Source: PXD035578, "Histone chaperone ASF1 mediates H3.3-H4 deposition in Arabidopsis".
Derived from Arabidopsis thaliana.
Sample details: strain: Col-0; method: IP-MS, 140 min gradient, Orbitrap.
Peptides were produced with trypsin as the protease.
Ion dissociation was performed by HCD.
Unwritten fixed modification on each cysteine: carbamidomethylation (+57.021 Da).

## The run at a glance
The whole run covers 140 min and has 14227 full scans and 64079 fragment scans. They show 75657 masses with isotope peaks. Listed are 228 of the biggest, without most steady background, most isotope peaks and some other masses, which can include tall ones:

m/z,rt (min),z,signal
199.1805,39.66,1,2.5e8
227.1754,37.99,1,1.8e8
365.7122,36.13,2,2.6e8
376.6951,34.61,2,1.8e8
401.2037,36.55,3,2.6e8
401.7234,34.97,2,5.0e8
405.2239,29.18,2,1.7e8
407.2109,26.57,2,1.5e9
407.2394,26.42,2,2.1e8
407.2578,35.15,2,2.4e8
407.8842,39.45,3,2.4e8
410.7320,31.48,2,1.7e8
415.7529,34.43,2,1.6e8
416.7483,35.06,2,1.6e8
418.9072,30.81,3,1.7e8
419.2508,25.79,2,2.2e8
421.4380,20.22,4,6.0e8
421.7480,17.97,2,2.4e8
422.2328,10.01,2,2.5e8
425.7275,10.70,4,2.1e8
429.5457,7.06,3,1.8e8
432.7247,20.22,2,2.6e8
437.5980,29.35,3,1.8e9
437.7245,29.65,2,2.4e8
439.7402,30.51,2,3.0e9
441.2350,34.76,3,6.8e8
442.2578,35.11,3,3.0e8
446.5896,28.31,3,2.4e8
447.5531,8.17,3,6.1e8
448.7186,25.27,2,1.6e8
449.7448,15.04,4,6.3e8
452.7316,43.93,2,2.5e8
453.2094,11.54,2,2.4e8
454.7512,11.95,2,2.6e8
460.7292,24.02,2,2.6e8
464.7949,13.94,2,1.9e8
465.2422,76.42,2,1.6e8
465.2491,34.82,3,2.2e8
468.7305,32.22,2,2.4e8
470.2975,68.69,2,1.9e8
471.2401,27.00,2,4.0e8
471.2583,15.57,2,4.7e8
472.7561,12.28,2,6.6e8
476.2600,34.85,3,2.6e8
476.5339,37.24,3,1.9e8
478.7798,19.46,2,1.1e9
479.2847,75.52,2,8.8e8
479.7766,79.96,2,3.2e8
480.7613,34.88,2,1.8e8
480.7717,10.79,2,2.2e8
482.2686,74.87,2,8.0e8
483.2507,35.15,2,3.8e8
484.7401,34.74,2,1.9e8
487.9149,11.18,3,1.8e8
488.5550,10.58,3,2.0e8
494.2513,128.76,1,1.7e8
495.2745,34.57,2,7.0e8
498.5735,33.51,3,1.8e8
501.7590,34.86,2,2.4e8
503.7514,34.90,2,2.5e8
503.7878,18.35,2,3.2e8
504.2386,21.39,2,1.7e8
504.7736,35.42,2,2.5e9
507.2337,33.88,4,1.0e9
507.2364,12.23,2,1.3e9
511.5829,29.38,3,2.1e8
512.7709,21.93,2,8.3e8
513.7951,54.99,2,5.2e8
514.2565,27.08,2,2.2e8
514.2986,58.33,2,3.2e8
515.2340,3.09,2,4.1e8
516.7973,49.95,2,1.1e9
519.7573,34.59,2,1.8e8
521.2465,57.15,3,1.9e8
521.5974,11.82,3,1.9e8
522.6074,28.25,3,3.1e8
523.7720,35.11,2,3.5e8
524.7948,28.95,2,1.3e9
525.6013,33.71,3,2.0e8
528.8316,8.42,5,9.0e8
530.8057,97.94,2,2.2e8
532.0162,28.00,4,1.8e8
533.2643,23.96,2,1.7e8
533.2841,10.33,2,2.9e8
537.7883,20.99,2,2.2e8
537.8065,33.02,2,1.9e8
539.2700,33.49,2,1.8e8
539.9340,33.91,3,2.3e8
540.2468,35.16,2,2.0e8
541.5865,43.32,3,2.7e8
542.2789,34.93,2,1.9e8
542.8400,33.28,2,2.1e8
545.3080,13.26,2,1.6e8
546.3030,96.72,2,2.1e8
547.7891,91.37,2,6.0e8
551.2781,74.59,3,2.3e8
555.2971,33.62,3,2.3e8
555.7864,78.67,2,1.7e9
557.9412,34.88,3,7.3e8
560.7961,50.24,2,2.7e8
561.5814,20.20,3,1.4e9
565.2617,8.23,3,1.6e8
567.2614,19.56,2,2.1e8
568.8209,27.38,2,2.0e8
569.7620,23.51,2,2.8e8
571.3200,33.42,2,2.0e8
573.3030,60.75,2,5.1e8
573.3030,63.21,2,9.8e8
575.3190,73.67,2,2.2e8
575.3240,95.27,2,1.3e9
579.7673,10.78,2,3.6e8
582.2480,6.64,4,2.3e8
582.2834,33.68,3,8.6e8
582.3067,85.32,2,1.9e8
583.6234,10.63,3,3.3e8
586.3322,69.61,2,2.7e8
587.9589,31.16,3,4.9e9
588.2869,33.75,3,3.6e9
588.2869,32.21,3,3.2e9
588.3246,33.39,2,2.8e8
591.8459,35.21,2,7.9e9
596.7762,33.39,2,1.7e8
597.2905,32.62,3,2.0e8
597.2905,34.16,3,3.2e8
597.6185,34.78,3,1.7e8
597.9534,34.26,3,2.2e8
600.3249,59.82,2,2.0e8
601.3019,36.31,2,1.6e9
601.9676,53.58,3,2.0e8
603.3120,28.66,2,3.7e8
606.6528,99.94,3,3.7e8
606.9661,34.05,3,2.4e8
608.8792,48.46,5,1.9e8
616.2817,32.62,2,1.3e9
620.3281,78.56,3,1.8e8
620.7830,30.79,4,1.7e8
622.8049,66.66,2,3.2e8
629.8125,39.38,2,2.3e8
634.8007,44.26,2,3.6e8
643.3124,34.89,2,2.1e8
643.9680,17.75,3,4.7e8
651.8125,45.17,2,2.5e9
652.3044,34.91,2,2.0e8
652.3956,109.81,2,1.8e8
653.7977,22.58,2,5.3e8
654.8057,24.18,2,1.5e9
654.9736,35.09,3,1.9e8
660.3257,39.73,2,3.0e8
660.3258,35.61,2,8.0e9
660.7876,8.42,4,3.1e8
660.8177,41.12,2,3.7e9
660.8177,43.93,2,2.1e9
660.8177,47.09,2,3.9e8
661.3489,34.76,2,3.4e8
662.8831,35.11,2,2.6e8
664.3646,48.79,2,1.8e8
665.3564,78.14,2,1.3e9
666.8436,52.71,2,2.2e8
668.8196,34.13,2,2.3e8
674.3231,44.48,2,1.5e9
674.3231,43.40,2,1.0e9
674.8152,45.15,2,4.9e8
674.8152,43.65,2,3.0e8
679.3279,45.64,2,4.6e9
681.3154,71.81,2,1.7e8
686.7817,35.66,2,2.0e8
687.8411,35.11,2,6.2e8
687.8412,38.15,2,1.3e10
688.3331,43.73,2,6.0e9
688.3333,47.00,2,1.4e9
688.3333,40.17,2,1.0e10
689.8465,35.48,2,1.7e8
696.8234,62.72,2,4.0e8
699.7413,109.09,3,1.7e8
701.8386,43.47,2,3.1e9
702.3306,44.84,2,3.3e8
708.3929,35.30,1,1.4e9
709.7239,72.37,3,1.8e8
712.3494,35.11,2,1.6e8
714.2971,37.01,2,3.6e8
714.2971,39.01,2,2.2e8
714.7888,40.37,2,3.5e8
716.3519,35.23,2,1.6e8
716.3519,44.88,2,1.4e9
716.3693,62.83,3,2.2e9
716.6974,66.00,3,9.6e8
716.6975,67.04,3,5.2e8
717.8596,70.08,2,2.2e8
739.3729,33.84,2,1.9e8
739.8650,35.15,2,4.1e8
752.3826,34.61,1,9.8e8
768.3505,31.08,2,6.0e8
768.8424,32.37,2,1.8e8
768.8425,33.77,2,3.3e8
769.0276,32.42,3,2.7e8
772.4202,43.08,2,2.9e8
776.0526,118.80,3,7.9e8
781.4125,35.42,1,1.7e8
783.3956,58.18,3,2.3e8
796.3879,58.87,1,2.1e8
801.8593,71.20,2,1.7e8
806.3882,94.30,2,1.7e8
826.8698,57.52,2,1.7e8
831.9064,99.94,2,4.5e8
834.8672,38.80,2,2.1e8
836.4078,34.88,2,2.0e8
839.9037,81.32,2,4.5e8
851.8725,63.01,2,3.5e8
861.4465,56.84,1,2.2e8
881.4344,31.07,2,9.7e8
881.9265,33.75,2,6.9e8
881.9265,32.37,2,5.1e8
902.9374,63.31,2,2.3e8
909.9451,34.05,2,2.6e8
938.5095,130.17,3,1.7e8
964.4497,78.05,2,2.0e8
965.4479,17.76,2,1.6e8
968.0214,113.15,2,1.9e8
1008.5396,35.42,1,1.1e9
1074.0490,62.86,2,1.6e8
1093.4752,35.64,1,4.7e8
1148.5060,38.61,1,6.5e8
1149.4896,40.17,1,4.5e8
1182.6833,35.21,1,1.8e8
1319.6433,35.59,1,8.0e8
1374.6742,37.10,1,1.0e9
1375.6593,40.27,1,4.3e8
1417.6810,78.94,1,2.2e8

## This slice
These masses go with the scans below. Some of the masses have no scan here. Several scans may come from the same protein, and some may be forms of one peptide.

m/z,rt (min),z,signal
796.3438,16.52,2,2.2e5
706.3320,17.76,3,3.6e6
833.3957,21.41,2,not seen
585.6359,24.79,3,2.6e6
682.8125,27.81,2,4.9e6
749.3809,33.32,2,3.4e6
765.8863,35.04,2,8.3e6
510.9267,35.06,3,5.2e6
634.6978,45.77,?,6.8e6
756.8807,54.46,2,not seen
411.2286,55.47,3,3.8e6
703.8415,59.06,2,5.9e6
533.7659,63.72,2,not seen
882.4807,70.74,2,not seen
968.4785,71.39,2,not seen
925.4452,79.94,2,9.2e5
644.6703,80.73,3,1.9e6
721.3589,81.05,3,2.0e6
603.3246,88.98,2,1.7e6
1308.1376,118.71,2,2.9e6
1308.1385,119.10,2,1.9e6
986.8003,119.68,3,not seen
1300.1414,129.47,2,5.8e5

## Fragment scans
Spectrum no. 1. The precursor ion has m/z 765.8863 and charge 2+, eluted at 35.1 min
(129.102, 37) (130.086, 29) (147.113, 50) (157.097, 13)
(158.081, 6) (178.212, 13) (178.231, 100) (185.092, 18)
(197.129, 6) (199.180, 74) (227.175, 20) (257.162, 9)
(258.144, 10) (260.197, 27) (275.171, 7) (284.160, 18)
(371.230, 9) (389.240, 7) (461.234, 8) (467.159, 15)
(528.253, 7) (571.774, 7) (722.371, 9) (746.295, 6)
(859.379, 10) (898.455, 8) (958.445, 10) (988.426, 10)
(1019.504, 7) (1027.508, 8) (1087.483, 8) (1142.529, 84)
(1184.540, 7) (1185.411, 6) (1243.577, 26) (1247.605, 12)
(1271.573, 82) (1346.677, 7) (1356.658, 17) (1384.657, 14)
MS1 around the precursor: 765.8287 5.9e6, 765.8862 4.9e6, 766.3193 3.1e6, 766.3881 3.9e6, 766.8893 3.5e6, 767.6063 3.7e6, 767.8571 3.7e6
Rank 1: SPVLDRTEEDELK, probability 0.99
Source protein: Protein IQ-DOMAIN 28 (IQD28, Q8GZ87)
Marked peaks: {"147.113": "y1+", "260.197": "y2+", "389.240": "y3+", "1019.504": "y8+", "1247.605": "y10+", "1346.677": "y11+", "722.371": "y12++", "185.092": "b2+", "284.160": "b3+", "898.455": "b8+", "1027.508": "b9+", "1142.529": "b10+", "571.774": "b10++", "1271.573": "b11+", "1384.657": "b12+", "129.102": "y1-H2O+", "130.086": "y1-NH3+", "371.230": "y3-H2O+", "157.097": "a2+", "1243.577": "a11+", "1356.658": "a12+", "197.129": "PV internal"}

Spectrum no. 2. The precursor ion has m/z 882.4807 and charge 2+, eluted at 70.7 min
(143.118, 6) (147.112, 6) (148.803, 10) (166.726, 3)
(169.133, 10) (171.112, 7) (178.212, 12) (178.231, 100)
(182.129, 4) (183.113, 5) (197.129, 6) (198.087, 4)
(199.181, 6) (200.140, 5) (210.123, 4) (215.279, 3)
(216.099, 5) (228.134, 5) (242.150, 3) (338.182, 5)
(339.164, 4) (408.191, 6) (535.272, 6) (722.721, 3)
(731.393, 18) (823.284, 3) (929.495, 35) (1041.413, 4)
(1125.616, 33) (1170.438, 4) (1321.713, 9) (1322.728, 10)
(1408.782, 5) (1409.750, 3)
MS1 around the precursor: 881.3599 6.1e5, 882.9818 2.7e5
Rank 1: no confident match

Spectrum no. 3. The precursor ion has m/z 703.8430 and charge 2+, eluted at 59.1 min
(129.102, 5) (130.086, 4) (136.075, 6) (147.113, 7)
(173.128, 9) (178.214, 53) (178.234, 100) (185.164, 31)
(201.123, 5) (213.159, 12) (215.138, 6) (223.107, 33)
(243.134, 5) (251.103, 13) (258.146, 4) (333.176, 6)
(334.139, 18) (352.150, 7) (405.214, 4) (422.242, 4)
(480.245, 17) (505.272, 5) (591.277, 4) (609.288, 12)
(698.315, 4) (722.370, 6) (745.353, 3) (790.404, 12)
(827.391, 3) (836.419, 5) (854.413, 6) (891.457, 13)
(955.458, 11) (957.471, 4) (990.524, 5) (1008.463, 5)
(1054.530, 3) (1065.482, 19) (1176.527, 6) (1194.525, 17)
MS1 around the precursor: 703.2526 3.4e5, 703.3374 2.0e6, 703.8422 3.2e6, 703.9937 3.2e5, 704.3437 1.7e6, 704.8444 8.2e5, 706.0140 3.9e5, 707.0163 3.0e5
Rank 1: VLEGGDNIEFGEK, probability 0.99
Source protein: Protein IQ-DOMAIN 28 (IQD28, Q8GZ87)
Marked peaks: {"147.113": "y1+", "333.176": "y3+", "480.245": "y4+", "609.288": "y5+", "722.370": "y6+", "836.419": "y7+", "1008.463": "y9+", "1065.482": "y10+", "1194.525": "y11+", "213.159": "b2+", "129.102": "y1-H2O+", "130.086": "y1-NH3+", "258.146": "y2-H2O+", "591.277": "y5-H2O+", "185.164": "a2+", "334.139": "EFG internal"}
Likely co-fragmented peptide: SYTVTGVEM(+15.99)FQK (2+), giving b2+ 251.103, b3+ 352.150, y3+ 422.242, y5+ 698.315, y7+ 854.413, y8+ 955.458, y9+ 1054.530

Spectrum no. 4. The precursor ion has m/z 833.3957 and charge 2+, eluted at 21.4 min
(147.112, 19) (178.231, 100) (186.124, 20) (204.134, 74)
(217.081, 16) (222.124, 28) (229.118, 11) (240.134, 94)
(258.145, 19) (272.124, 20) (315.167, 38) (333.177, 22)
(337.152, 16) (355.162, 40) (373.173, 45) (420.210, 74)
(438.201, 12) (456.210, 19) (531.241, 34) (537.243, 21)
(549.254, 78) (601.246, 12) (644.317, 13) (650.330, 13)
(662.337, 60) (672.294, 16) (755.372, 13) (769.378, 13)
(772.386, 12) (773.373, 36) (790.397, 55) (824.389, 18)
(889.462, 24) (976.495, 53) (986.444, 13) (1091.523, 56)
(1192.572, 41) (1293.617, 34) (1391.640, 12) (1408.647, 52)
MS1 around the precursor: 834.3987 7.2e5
Rank 1: EKDTTDSVQIESEGK, probability 0.99
Source protein: Protein IQ-DOMAIN 28 (IQD28, Q8GZ87)
Marked peaks: {"147.112": "y1+", "204.134": "y2+", "333.177": "y3+", "420.210": "y4+", "549.254": "y5+", "662.337": "y6+", "790.397": "y7+", "889.462": "y8+", "976.495": "y9+", "1091.523": "y10+", "1192.572": "y11+", "1293.617": "y12+", "1408.647": "y13+", "258.145": "b2+", "373.173": "b3+", "186.124": "y2-H2O+", "315.167": "y3-H2O+", "531.241": "y5-H2O+", "772.386": "y7-H2O+", "773.373": "y7-NH3+", "240.134": "b2-H2O+", "355.162": "b3-H2O+", "456.210": "b4-H2O+", "986.444": "b9-H2O+", "824.389": "precursor-H2O++", "217.081": "DT internal"}

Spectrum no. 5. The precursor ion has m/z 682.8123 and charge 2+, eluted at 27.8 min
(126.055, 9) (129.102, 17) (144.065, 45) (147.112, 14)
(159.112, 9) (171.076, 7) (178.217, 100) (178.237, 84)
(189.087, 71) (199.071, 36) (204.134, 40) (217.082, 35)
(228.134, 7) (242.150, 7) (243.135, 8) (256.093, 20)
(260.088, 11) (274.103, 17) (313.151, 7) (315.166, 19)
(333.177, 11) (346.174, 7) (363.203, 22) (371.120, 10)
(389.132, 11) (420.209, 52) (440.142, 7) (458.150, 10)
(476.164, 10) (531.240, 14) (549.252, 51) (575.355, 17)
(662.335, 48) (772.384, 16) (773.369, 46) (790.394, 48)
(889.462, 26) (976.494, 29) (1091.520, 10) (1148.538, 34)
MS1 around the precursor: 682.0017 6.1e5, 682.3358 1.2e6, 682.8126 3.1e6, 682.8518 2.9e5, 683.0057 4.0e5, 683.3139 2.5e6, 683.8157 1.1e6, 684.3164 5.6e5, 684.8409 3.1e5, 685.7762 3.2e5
Rank 1: DTGDSVQIESEGK, probability 0.99
Source protein: Protein IQ-DOMAIN 28 (IQD28, Q8GZ87)
Marked peaks: {"147.112": "y1+", "204.134": "y2+", "333.177": "y3+", "420.209": "y4+", "549.252": "y5+", "662.335": "y6+", "790.394": "y7+", "889.462": "y8+", "976.494": "y9+", "1091.520": "y10+", "1148.538": "y11+", "217.082": "b2+", "274.103": "b3+", "389.132": "b4+", "476.164": "b5+", "129.102": "y1-H2O+", "315.166": "y3-H2O+", "531.240": "y5-H2O+", "772.384": "y7-H2O+", "773.369": "y7-NH3+", "199.071": "b2-H2O+", "256.093": "b3-H2O+", "371.120": "b4-H2O+", "458.150": "b5-H2O+", "189.087": "a2+", "228.134": "VQ internal", "242.150": "QI internal", "243.135": "IE internal", "260.088": "GDS internal"}

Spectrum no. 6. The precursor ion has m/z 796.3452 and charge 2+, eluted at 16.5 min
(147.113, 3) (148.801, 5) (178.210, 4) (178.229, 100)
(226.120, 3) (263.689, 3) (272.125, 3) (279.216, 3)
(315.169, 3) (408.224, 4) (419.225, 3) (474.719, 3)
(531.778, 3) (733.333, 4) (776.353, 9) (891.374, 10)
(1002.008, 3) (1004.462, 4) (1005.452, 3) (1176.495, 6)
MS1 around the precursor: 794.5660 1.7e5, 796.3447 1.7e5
Rank 1: VGDGSGDLDGNGESNAK, probability 0.90
Source protein: Uncharacterized protein (C24_LOCUS13025, A0A5S9XD64)
Marked peaks: {"147.113": "y1+", "419.225": "y4+", "776.353": "y8+", "891.374": "y9+", "1004.462": "y10+", "272.125": "b3+", "315.169": "y3-NH3+"}

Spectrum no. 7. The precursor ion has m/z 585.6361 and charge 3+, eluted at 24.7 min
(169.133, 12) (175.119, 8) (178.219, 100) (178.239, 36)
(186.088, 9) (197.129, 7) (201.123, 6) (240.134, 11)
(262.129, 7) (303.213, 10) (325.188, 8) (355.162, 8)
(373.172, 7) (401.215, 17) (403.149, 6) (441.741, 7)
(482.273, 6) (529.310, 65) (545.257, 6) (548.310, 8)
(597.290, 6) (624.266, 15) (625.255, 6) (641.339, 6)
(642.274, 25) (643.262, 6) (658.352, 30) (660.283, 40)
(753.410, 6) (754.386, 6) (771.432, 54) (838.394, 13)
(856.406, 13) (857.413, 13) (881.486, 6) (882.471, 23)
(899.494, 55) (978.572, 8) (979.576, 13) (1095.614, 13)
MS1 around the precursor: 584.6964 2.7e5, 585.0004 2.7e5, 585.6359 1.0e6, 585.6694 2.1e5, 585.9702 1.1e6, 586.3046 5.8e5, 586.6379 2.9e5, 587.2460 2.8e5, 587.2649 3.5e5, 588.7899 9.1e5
Rank 1: EKDTADPVQIEPERK, probability 0.99
Source protein: Protein IQ-DOMAIN 28 (IQD28, Q8GZ87)
Marked peaks: {"303.213": "y2+", "529.310": "y4+", "658.352": "y5+", "771.432": "y6+", "899.494": "y7+", "1095.614": "y9+", "548.310": "y9++", "641.339": "y11++", "373.172": "b3+", "545.257": "b5+", "660.283": "b6+", "856.406": "b8+", "881.486": "y7-H2O+", "882.471": "y7-NH3+", "441.741": "y7-NH3++", "240.134": "b2-H2O+", "355.162": "b3-H2O+", "642.274": "b6-H2O+", "643.262": "b6-NH3+", "838.394": "b8-H2O+", "169.133": "PV-CO internal", "197.129": "PV internal", "325.188": "PVQ internal", "403.149": "DTAD internal", "857.413": "b8+ M+1"}

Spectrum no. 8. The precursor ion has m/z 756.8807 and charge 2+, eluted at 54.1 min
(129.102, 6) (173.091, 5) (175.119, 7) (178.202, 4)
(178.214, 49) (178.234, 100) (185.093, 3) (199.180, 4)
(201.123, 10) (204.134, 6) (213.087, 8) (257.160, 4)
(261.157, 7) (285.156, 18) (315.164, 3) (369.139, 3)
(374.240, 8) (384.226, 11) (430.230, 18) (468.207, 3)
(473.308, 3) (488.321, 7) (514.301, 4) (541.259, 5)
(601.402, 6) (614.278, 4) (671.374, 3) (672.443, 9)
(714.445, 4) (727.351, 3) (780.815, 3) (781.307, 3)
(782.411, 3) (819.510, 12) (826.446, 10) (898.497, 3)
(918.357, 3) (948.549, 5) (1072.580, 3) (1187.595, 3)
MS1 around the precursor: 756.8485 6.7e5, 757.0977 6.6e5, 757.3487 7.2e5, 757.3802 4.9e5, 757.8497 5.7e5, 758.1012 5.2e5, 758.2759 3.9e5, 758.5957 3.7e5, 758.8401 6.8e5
Rank 1: DIPDSSVQIQPEGK, probability 0.90
Source protein: Protein IQ-DOMAIN 28 (IQD28, Q8GZ87)
Marked peaks: {"204.134": "y2+", "430.230": "y4+", "671.374": "y6+", "898.497": "y8+", "1187.595": "y11+", "129.102": "y1-H2O+", "315.164": "y3-H2O+", "541.259": "y5-NH3+", "782.411": "y7-NH3+", "201.123": "a2+"}

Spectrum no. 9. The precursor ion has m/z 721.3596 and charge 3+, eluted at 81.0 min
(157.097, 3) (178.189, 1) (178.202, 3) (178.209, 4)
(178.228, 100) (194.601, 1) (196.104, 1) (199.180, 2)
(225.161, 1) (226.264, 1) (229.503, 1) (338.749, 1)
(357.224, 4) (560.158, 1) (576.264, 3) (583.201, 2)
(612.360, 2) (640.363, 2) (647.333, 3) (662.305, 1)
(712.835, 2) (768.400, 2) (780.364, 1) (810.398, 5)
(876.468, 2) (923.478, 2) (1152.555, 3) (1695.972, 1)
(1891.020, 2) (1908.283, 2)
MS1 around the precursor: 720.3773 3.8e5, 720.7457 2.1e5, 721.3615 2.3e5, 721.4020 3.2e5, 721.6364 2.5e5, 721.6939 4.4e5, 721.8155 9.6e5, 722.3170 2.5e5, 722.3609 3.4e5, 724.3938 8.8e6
Rank 1: RSLPWQNQNDLYEETLR, probability 0.90
Source protein: THO complex subunit 4C (ALY3, Q94EH8)
Marked peaks: {"647.333": "y5+", "810.398": "y6+", "923.478": "y7+", "1152.555": "y9+", "357.224": "b3+", "640.363": "b5+", "768.400": "b6+", "612.360": "a5+"}

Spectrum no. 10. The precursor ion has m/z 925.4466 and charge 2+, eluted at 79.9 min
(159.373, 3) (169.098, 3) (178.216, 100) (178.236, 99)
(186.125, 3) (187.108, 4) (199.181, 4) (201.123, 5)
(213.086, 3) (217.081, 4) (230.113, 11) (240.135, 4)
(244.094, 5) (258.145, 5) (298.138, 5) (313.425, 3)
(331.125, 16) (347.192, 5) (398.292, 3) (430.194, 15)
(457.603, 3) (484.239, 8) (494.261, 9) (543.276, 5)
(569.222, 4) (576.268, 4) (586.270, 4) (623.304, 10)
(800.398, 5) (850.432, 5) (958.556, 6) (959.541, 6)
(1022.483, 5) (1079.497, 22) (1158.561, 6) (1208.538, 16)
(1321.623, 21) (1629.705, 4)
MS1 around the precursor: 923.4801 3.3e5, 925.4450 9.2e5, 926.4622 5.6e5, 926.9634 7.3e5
Rank 1: VSENVLEGGDNIEFAEK, probability 0.99
Source protein: Protein IQ-DOMAIN 28 (IQD28, Q8GZ87)
Marked peaks: {"347.192": "y3+", "494.261": "y4+", "623.304": "y5+", "850.432": "y7+", "1022.483": "y9+", "1079.497": "y10+", "1208.538": "y11+", "1321.623": "y12+", "187.108": "b2+", "430.194": "b4+", "258.145": "y2-H2O+", "169.098": "b2-H2O+", "298.138": "b3-H2O+", "244.094": "EGG internal", "331.125": "SEN internal"}

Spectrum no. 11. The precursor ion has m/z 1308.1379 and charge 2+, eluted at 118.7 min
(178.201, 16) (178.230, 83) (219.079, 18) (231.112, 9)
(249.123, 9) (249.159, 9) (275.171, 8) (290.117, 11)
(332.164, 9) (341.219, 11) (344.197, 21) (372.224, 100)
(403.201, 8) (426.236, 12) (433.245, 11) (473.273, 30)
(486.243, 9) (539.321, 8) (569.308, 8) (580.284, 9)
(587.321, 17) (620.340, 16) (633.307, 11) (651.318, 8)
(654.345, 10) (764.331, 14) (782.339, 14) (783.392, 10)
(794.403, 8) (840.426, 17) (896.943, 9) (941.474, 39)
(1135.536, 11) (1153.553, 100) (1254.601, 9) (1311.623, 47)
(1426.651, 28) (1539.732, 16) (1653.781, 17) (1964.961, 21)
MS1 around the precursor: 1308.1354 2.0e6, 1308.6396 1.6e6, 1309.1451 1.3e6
Rank 1: FTLAM(+15.99)APTLNLDGTPDTGYFTPGAK, probability 0.99
Source protein: DNA-directed RNA polymerases II, IV and V subunit 8B (NRPB8B, Q9M1A8)
Marked peaks: {"275.171": "y3+", "372.224": "y4+", "473.273": "y5+", "620.340": "y6+", "840.426": "y8+", "941.474": "y9+", "1153.553": "y11+", "1254.601": "y12+", "1311.623": "y13+", "1426.651": "y14+", "1539.732": "y15+", "1653.781": "y16+", "1964.961": "y19+", "249.123": "b2+", "433.245": "b4+", "580.284": "b5+", "651.318": "b6+", "1135.536": "y11-H2O+", "231.112": "b2-H2O+", "344.197": "b3-H2O+", "587.321": "b6-CH4SO+", "633.307": "b6-H2O+", "219.079": "AM(+15.99) internal", "290.117": "AM(+15.99)A internal", "332.164": "LAM(+15.99) internal", "341.219": "LNL internal", "403.201": "LAM(+15.99)A internal", "426.236": "PTLN internal", "539.321": "PTLNL internal", "654.345": "PTLNLD internal"}

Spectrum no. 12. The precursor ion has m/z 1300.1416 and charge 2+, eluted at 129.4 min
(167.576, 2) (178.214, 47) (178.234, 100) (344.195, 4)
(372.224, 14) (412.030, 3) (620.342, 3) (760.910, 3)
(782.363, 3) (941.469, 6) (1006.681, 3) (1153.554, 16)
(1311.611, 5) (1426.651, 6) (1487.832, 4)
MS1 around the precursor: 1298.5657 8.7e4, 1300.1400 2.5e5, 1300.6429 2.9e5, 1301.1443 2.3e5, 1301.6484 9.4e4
Compared with scan 11, the neutral mass is about 15.99 Da lighter. The peaks in common include that scan's y4+, y6+, y9+, y11+, y13+ and y14+.
Rank 1: FTLAMAPTLNLDGTPDTGYFTPGAK, probability 0.90
Source protein: DNA-directed RNA polymerases II, IV and V subunit 8B (NRPB8B, Q9M1A8)
Marked peaks: {"372.224": "y4+", "620.342": "y6+", "941.469": "y9+", "1153.554": "y11+", "1311.611": "y13+", "1426.651": "y14+", "344.195": "b3-H2O+"}

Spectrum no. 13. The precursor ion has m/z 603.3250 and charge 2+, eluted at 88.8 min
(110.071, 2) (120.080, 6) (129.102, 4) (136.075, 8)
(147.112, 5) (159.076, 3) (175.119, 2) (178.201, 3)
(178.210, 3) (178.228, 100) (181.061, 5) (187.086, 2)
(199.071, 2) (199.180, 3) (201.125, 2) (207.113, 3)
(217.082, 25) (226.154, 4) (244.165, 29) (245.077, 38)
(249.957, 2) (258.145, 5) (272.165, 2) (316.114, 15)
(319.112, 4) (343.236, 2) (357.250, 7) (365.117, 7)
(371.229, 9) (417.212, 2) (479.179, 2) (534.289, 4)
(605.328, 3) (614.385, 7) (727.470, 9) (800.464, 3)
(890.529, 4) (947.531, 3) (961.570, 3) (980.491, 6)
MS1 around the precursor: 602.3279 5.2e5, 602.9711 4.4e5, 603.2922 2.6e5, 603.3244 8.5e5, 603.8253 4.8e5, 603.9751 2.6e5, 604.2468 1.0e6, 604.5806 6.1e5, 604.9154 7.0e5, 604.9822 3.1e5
Rank 1: DEAYLSAVIPK, probability 0.99
Source protein: Threonine--tRNA ligase, mitochondrial 1 (THRRS, O04630)
Marked peaks: {"147.112": "y1+", "244.165": "y2+", "357.250": "y3+", "614.385": "y6+", "727.470": "y7+", "890.529": "y8+", "961.570": "y9+", "245.077": "b2+", "316.114": "b3+", "479.179": "b4+", "129.102": "y1-H2O+", "226.154": "y2-H2O+", "217.082": "a2+", "159.076": "SA internal", "201.125": "LS internal", "258.145": "SAV internal", "371.229": "LSAV internal", "136.075": "immonium Y"}

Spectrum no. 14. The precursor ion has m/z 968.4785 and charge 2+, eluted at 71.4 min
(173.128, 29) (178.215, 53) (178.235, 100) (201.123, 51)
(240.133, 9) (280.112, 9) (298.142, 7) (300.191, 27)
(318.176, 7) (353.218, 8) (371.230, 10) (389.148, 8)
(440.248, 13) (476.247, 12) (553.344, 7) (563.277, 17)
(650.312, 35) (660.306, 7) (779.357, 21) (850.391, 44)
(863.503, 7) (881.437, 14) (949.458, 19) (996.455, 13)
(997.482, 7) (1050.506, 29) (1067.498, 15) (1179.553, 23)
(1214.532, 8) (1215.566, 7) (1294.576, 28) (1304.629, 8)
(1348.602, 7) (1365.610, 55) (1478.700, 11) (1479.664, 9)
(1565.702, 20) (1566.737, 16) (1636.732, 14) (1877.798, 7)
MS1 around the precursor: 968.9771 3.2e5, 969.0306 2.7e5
Rank 1: TVVASIADETVAESSGTGNK, probability 0.99
Source protein: Sterol 3-beta-glucosyltransferase UGT80A2 (UGT80A2, Q9M8Z7)
Marked peaks: {"318.176": "y3+", "476.247": "y5+", "563.277": "y6+", "650.312": "y7+", "779.357": "y8+", "850.391": "y9+", "949.458": "y10+", "1050.506": "y11+", "1179.553": "y12+", "1294.576": "y13+", "1365.610": "y14+", "1478.700": "y15+", "201.123": "b2+", "300.191": "b3+", "371.230": "b4+", "1348.602": "y14-NH3+", "353.218": "b4-H2O+", "440.248": "b5-H2O+", "173.128": "a2+"}

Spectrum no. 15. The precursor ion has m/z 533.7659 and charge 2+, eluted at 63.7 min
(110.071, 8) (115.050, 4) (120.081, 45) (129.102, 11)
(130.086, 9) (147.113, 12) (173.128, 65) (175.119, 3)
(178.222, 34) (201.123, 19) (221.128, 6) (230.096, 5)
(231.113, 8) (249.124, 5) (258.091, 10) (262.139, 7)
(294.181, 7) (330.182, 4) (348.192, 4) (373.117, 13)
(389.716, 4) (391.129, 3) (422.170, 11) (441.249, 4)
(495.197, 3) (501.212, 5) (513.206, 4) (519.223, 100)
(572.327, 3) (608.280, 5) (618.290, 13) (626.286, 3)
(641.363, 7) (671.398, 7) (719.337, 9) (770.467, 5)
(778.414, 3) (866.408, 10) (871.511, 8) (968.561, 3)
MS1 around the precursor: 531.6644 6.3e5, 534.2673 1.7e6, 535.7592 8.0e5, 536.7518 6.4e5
Rank 1: SLFTVPCDK, probability 0.99
Source protein: At1g49750 (At1g49750, Q9FXA1)
Marked peaks: {"147.113": "y1+", "262.139": "y2+", "422.170": "y3+", "519.223": "y4+", "618.290": "y5+", "719.337": "y6+", "866.408": "y7+", "201.123": "b2+", "348.192": "b3+", "129.102": "y1-H2O+", "130.086": "y1-NH3+", "501.212": "y4-H2O+", "330.182": "b3-H2O+", "173.128": "a2+", "221.128": "FT-CO internal", "230.096": "PC-CO internal", "231.113": "FT-H2O internal", "249.124": "FT internal", "258.091": "PC internal", "373.117": "PCD internal", "120.081": "immonium F"}

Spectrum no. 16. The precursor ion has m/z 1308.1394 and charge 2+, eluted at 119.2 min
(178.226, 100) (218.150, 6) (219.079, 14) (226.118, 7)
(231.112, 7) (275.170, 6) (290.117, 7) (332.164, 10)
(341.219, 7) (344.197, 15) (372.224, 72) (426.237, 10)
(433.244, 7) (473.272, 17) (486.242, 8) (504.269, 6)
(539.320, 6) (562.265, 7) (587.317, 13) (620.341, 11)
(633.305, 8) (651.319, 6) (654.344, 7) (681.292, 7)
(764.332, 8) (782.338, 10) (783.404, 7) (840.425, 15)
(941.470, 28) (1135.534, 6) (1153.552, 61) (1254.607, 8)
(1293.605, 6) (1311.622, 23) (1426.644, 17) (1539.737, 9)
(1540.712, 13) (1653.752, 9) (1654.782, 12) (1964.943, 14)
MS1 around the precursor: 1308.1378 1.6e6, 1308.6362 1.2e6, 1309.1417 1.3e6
The same precursor as scan 11 and at about the same time. Recurring here: that scan's y8+, y9+, y11+, y12+, y13+, y14+, y15+ and y19+.
Rank 1: FTLAM(+15.99)APTLNLDGTPDTGYFTPGAK, probability 0.99
Source protein: DNA-directed RNA polymerases II, IV and V subunit 8B (NRPB8B, Q9M1A8)
Marked peaks: {"218.150": "y2+", "275.170": "y3+", "372.224": "y4+", "473.272": "y5+", "620.341": "y6+", "783.404": "y7+", "840.425": "y8+", "941.470": "y9+", "1153.552": "y11+", "1254.607": "y12+", "1311.622": "y13+", "1426.644": "y14+", "1539.737": "y15+", "1964.943": "y19+", "433.244": "b4+", "651.319": "b6+", "1135.534": "y11-H2O+", "1293.605": "y13-H2O+", "231.112": "b2-H2O+", "344.197": "b3-H2O+", "562.265": "b5-H2O+", "587.317": "b6-CH4SO+", "633.305": "b6-H2O+", "219.079": "AM(+15.99) internal", "226.118": "PGA internal", "290.117": "AM(+15.99)A internal", "332.164": "LAM(+15.99) internal", "341.219": "LNL internal", "426.237": "PTLN internal", "539.320": "PTLNL internal", "654.344": "PTLNLD internal", "681.292": "PDTGYF internal"}

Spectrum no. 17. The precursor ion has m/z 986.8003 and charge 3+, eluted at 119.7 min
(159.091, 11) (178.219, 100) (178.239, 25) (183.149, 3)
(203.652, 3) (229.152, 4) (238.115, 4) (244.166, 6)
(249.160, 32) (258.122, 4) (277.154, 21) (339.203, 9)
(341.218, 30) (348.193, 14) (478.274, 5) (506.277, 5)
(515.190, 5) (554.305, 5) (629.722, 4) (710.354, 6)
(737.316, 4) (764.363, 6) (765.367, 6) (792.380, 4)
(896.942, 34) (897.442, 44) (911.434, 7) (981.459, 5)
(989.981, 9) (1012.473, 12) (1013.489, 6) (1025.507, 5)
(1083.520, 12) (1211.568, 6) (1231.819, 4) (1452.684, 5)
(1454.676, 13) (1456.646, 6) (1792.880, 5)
Rank 1: no reliable match

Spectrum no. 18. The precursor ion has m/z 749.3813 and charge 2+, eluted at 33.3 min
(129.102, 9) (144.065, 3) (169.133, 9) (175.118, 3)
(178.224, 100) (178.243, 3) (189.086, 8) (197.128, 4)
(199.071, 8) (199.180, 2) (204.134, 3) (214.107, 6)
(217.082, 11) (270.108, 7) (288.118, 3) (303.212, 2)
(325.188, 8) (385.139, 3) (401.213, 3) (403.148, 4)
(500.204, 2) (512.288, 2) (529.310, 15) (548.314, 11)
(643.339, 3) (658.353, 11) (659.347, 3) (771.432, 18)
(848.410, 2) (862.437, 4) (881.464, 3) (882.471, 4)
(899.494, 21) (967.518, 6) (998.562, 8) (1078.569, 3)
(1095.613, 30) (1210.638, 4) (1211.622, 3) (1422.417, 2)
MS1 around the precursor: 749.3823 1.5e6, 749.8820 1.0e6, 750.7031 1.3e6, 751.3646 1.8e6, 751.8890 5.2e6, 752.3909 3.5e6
Relative to scan 7, this peptide measures about 257.14 Da lighter. Shared peaks include scan 7's y2+, y4+, y5+, y6+, y7+, y9+ and y9++. Shifted by that mass: that scan's b5+ to 288.118 (b3+ here), b6+ to 403.148 (b4+ here).
Rank 1: DTADPVQIEPERK, probability 0.99
Source protein: Protein IQ-DOMAIN 28 (IQD28, Q8GZ87)
Marked peaks: {"303.212": "y2+", "529.310": "y4+", "658.353": "y5+", "771.432": "y6+", "899.494": "y7+", "998.562": "y8+", "1095.613": "y9+", "548.314": "y9++", "1210.638": "y10+", "217.082": "b2+", "288.118": "b3+", "403.148": "b4+", "500.204": "b5+", "129.102": "y1-H2O+", "512.288": "y4-NH3+", "882.471": "y7-NH3+", "1078.569": "y9-NH3+", "199.071": "b2-H2O+", "270.108": "b3-H2O+", "385.139": "b4-H2O+", "189.086": "a2+", "169.133": "PV-CO internal", "197.128": "PV internal", "325.188": "PVQ internal"}

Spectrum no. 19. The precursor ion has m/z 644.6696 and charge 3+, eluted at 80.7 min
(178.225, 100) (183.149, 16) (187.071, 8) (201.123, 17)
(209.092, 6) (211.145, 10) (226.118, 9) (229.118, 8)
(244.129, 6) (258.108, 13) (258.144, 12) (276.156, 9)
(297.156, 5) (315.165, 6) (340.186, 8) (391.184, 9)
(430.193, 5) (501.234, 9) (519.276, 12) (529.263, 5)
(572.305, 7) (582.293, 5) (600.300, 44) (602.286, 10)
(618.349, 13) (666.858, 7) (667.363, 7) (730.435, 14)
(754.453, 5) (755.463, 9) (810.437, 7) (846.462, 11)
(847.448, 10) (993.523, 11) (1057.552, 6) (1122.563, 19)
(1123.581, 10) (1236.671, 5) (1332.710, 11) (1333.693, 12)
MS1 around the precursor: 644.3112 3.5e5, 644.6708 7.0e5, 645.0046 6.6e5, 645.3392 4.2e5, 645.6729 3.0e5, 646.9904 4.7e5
Rank 1: DKADAVPIEFDIVKDEK, probability 0.99
Source protein: Protein IQ-DOMAIN 28 (IQD28, Q8GZ87)
Marked peaks: {"276.156": "y2+", "391.184": "y3+", "519.276": "y4+", "618.349": "y5+", "846.462": "y7+", "993.523": "y8+", "1122.563": "y9+", "1332.710": "y11+", "666.858": "y11++", "244.129": "b2+", "315.165": "b3+", "430.193": "b4+", "501.234": "b5+", "600.300": "b6+", "810.437": "b8+", "258.144": "y2-H2O+", "226.118": "b2-H2O+", "297.156": "b3-H2O+", "582.293": "b6-H2O+", "572.305": "a6+", "183.149": "PI-CO internal", "187.071": "AD internal", "201.123": "DI-CO internal", "211.145": "PI internal", "229.118": "DI internal", "258.108": "ADA internal", "340.186": "PIE internal", "602.286": "PIEFD internal", "667.363": "y11++ M+1"}

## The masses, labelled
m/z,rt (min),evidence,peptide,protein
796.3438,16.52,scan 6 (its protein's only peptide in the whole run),VGDGSGDLDGNGESNAK,Uncharacterized protein (A0A5S9XD64) (rests on one peptide)
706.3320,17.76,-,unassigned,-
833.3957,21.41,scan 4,EKDTTDSVQIESEGK,IQD28
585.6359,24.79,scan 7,EKDTADPVQIEPERK,IQD28
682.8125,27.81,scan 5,DTGDSVQIESEGK,IQD28
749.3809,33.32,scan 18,DTADPVQIEPERK,IQD28
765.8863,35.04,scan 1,SPVLDRTEEDELK,IQD28
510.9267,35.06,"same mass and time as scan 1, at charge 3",SPVLDRTEEDELK,IQD28
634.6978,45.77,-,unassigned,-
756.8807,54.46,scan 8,DIPDSSVQIQPEGK,IQD28
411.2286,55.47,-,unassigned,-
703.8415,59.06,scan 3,VLEGGDNIEFGEK,IQD28
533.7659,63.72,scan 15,SLFTVPCDK,At1g49750 (Q9FXA1)
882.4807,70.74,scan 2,unassigned,-
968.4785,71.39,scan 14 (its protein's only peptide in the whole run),TVVASIADETVAESSGTGNK,UGT80A2 (rests on one peptide)
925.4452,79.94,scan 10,VSENVLEGGDNIEFAEK,IQD28
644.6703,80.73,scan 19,DKADAVPIEFDIVKDEK,IQD28
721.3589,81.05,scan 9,RSLPWQNQNDLYEETLR,ALY3
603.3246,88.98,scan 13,DEAYLSAVIPK,THRRS
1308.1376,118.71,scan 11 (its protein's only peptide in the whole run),FTLAM(+15.99)APTLNLDGTPDTGYFTPGAK,NRPB8B (rests on one peptide)
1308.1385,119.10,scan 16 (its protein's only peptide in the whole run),FTLAM(+15.99)APTLNLDGTPDTGYFTPGAK,NRPB8B (rests on one peptide)
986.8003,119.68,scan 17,unassigned,-
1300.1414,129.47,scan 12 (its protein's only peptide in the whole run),FTLAMAPTLNLDGTPDTGYFTPGAK,NRPB8B (rests on one peptide)

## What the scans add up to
- Scans 1, 3, 4, 5, 7, 8, 10, 18 and 19: 9 peptides of Protein IQ-DOMAIN 28 (IQD28, Q8GZ87). These scans cover residues 365-410, 430-444, 460-485 and 488-517 of its 664 residues.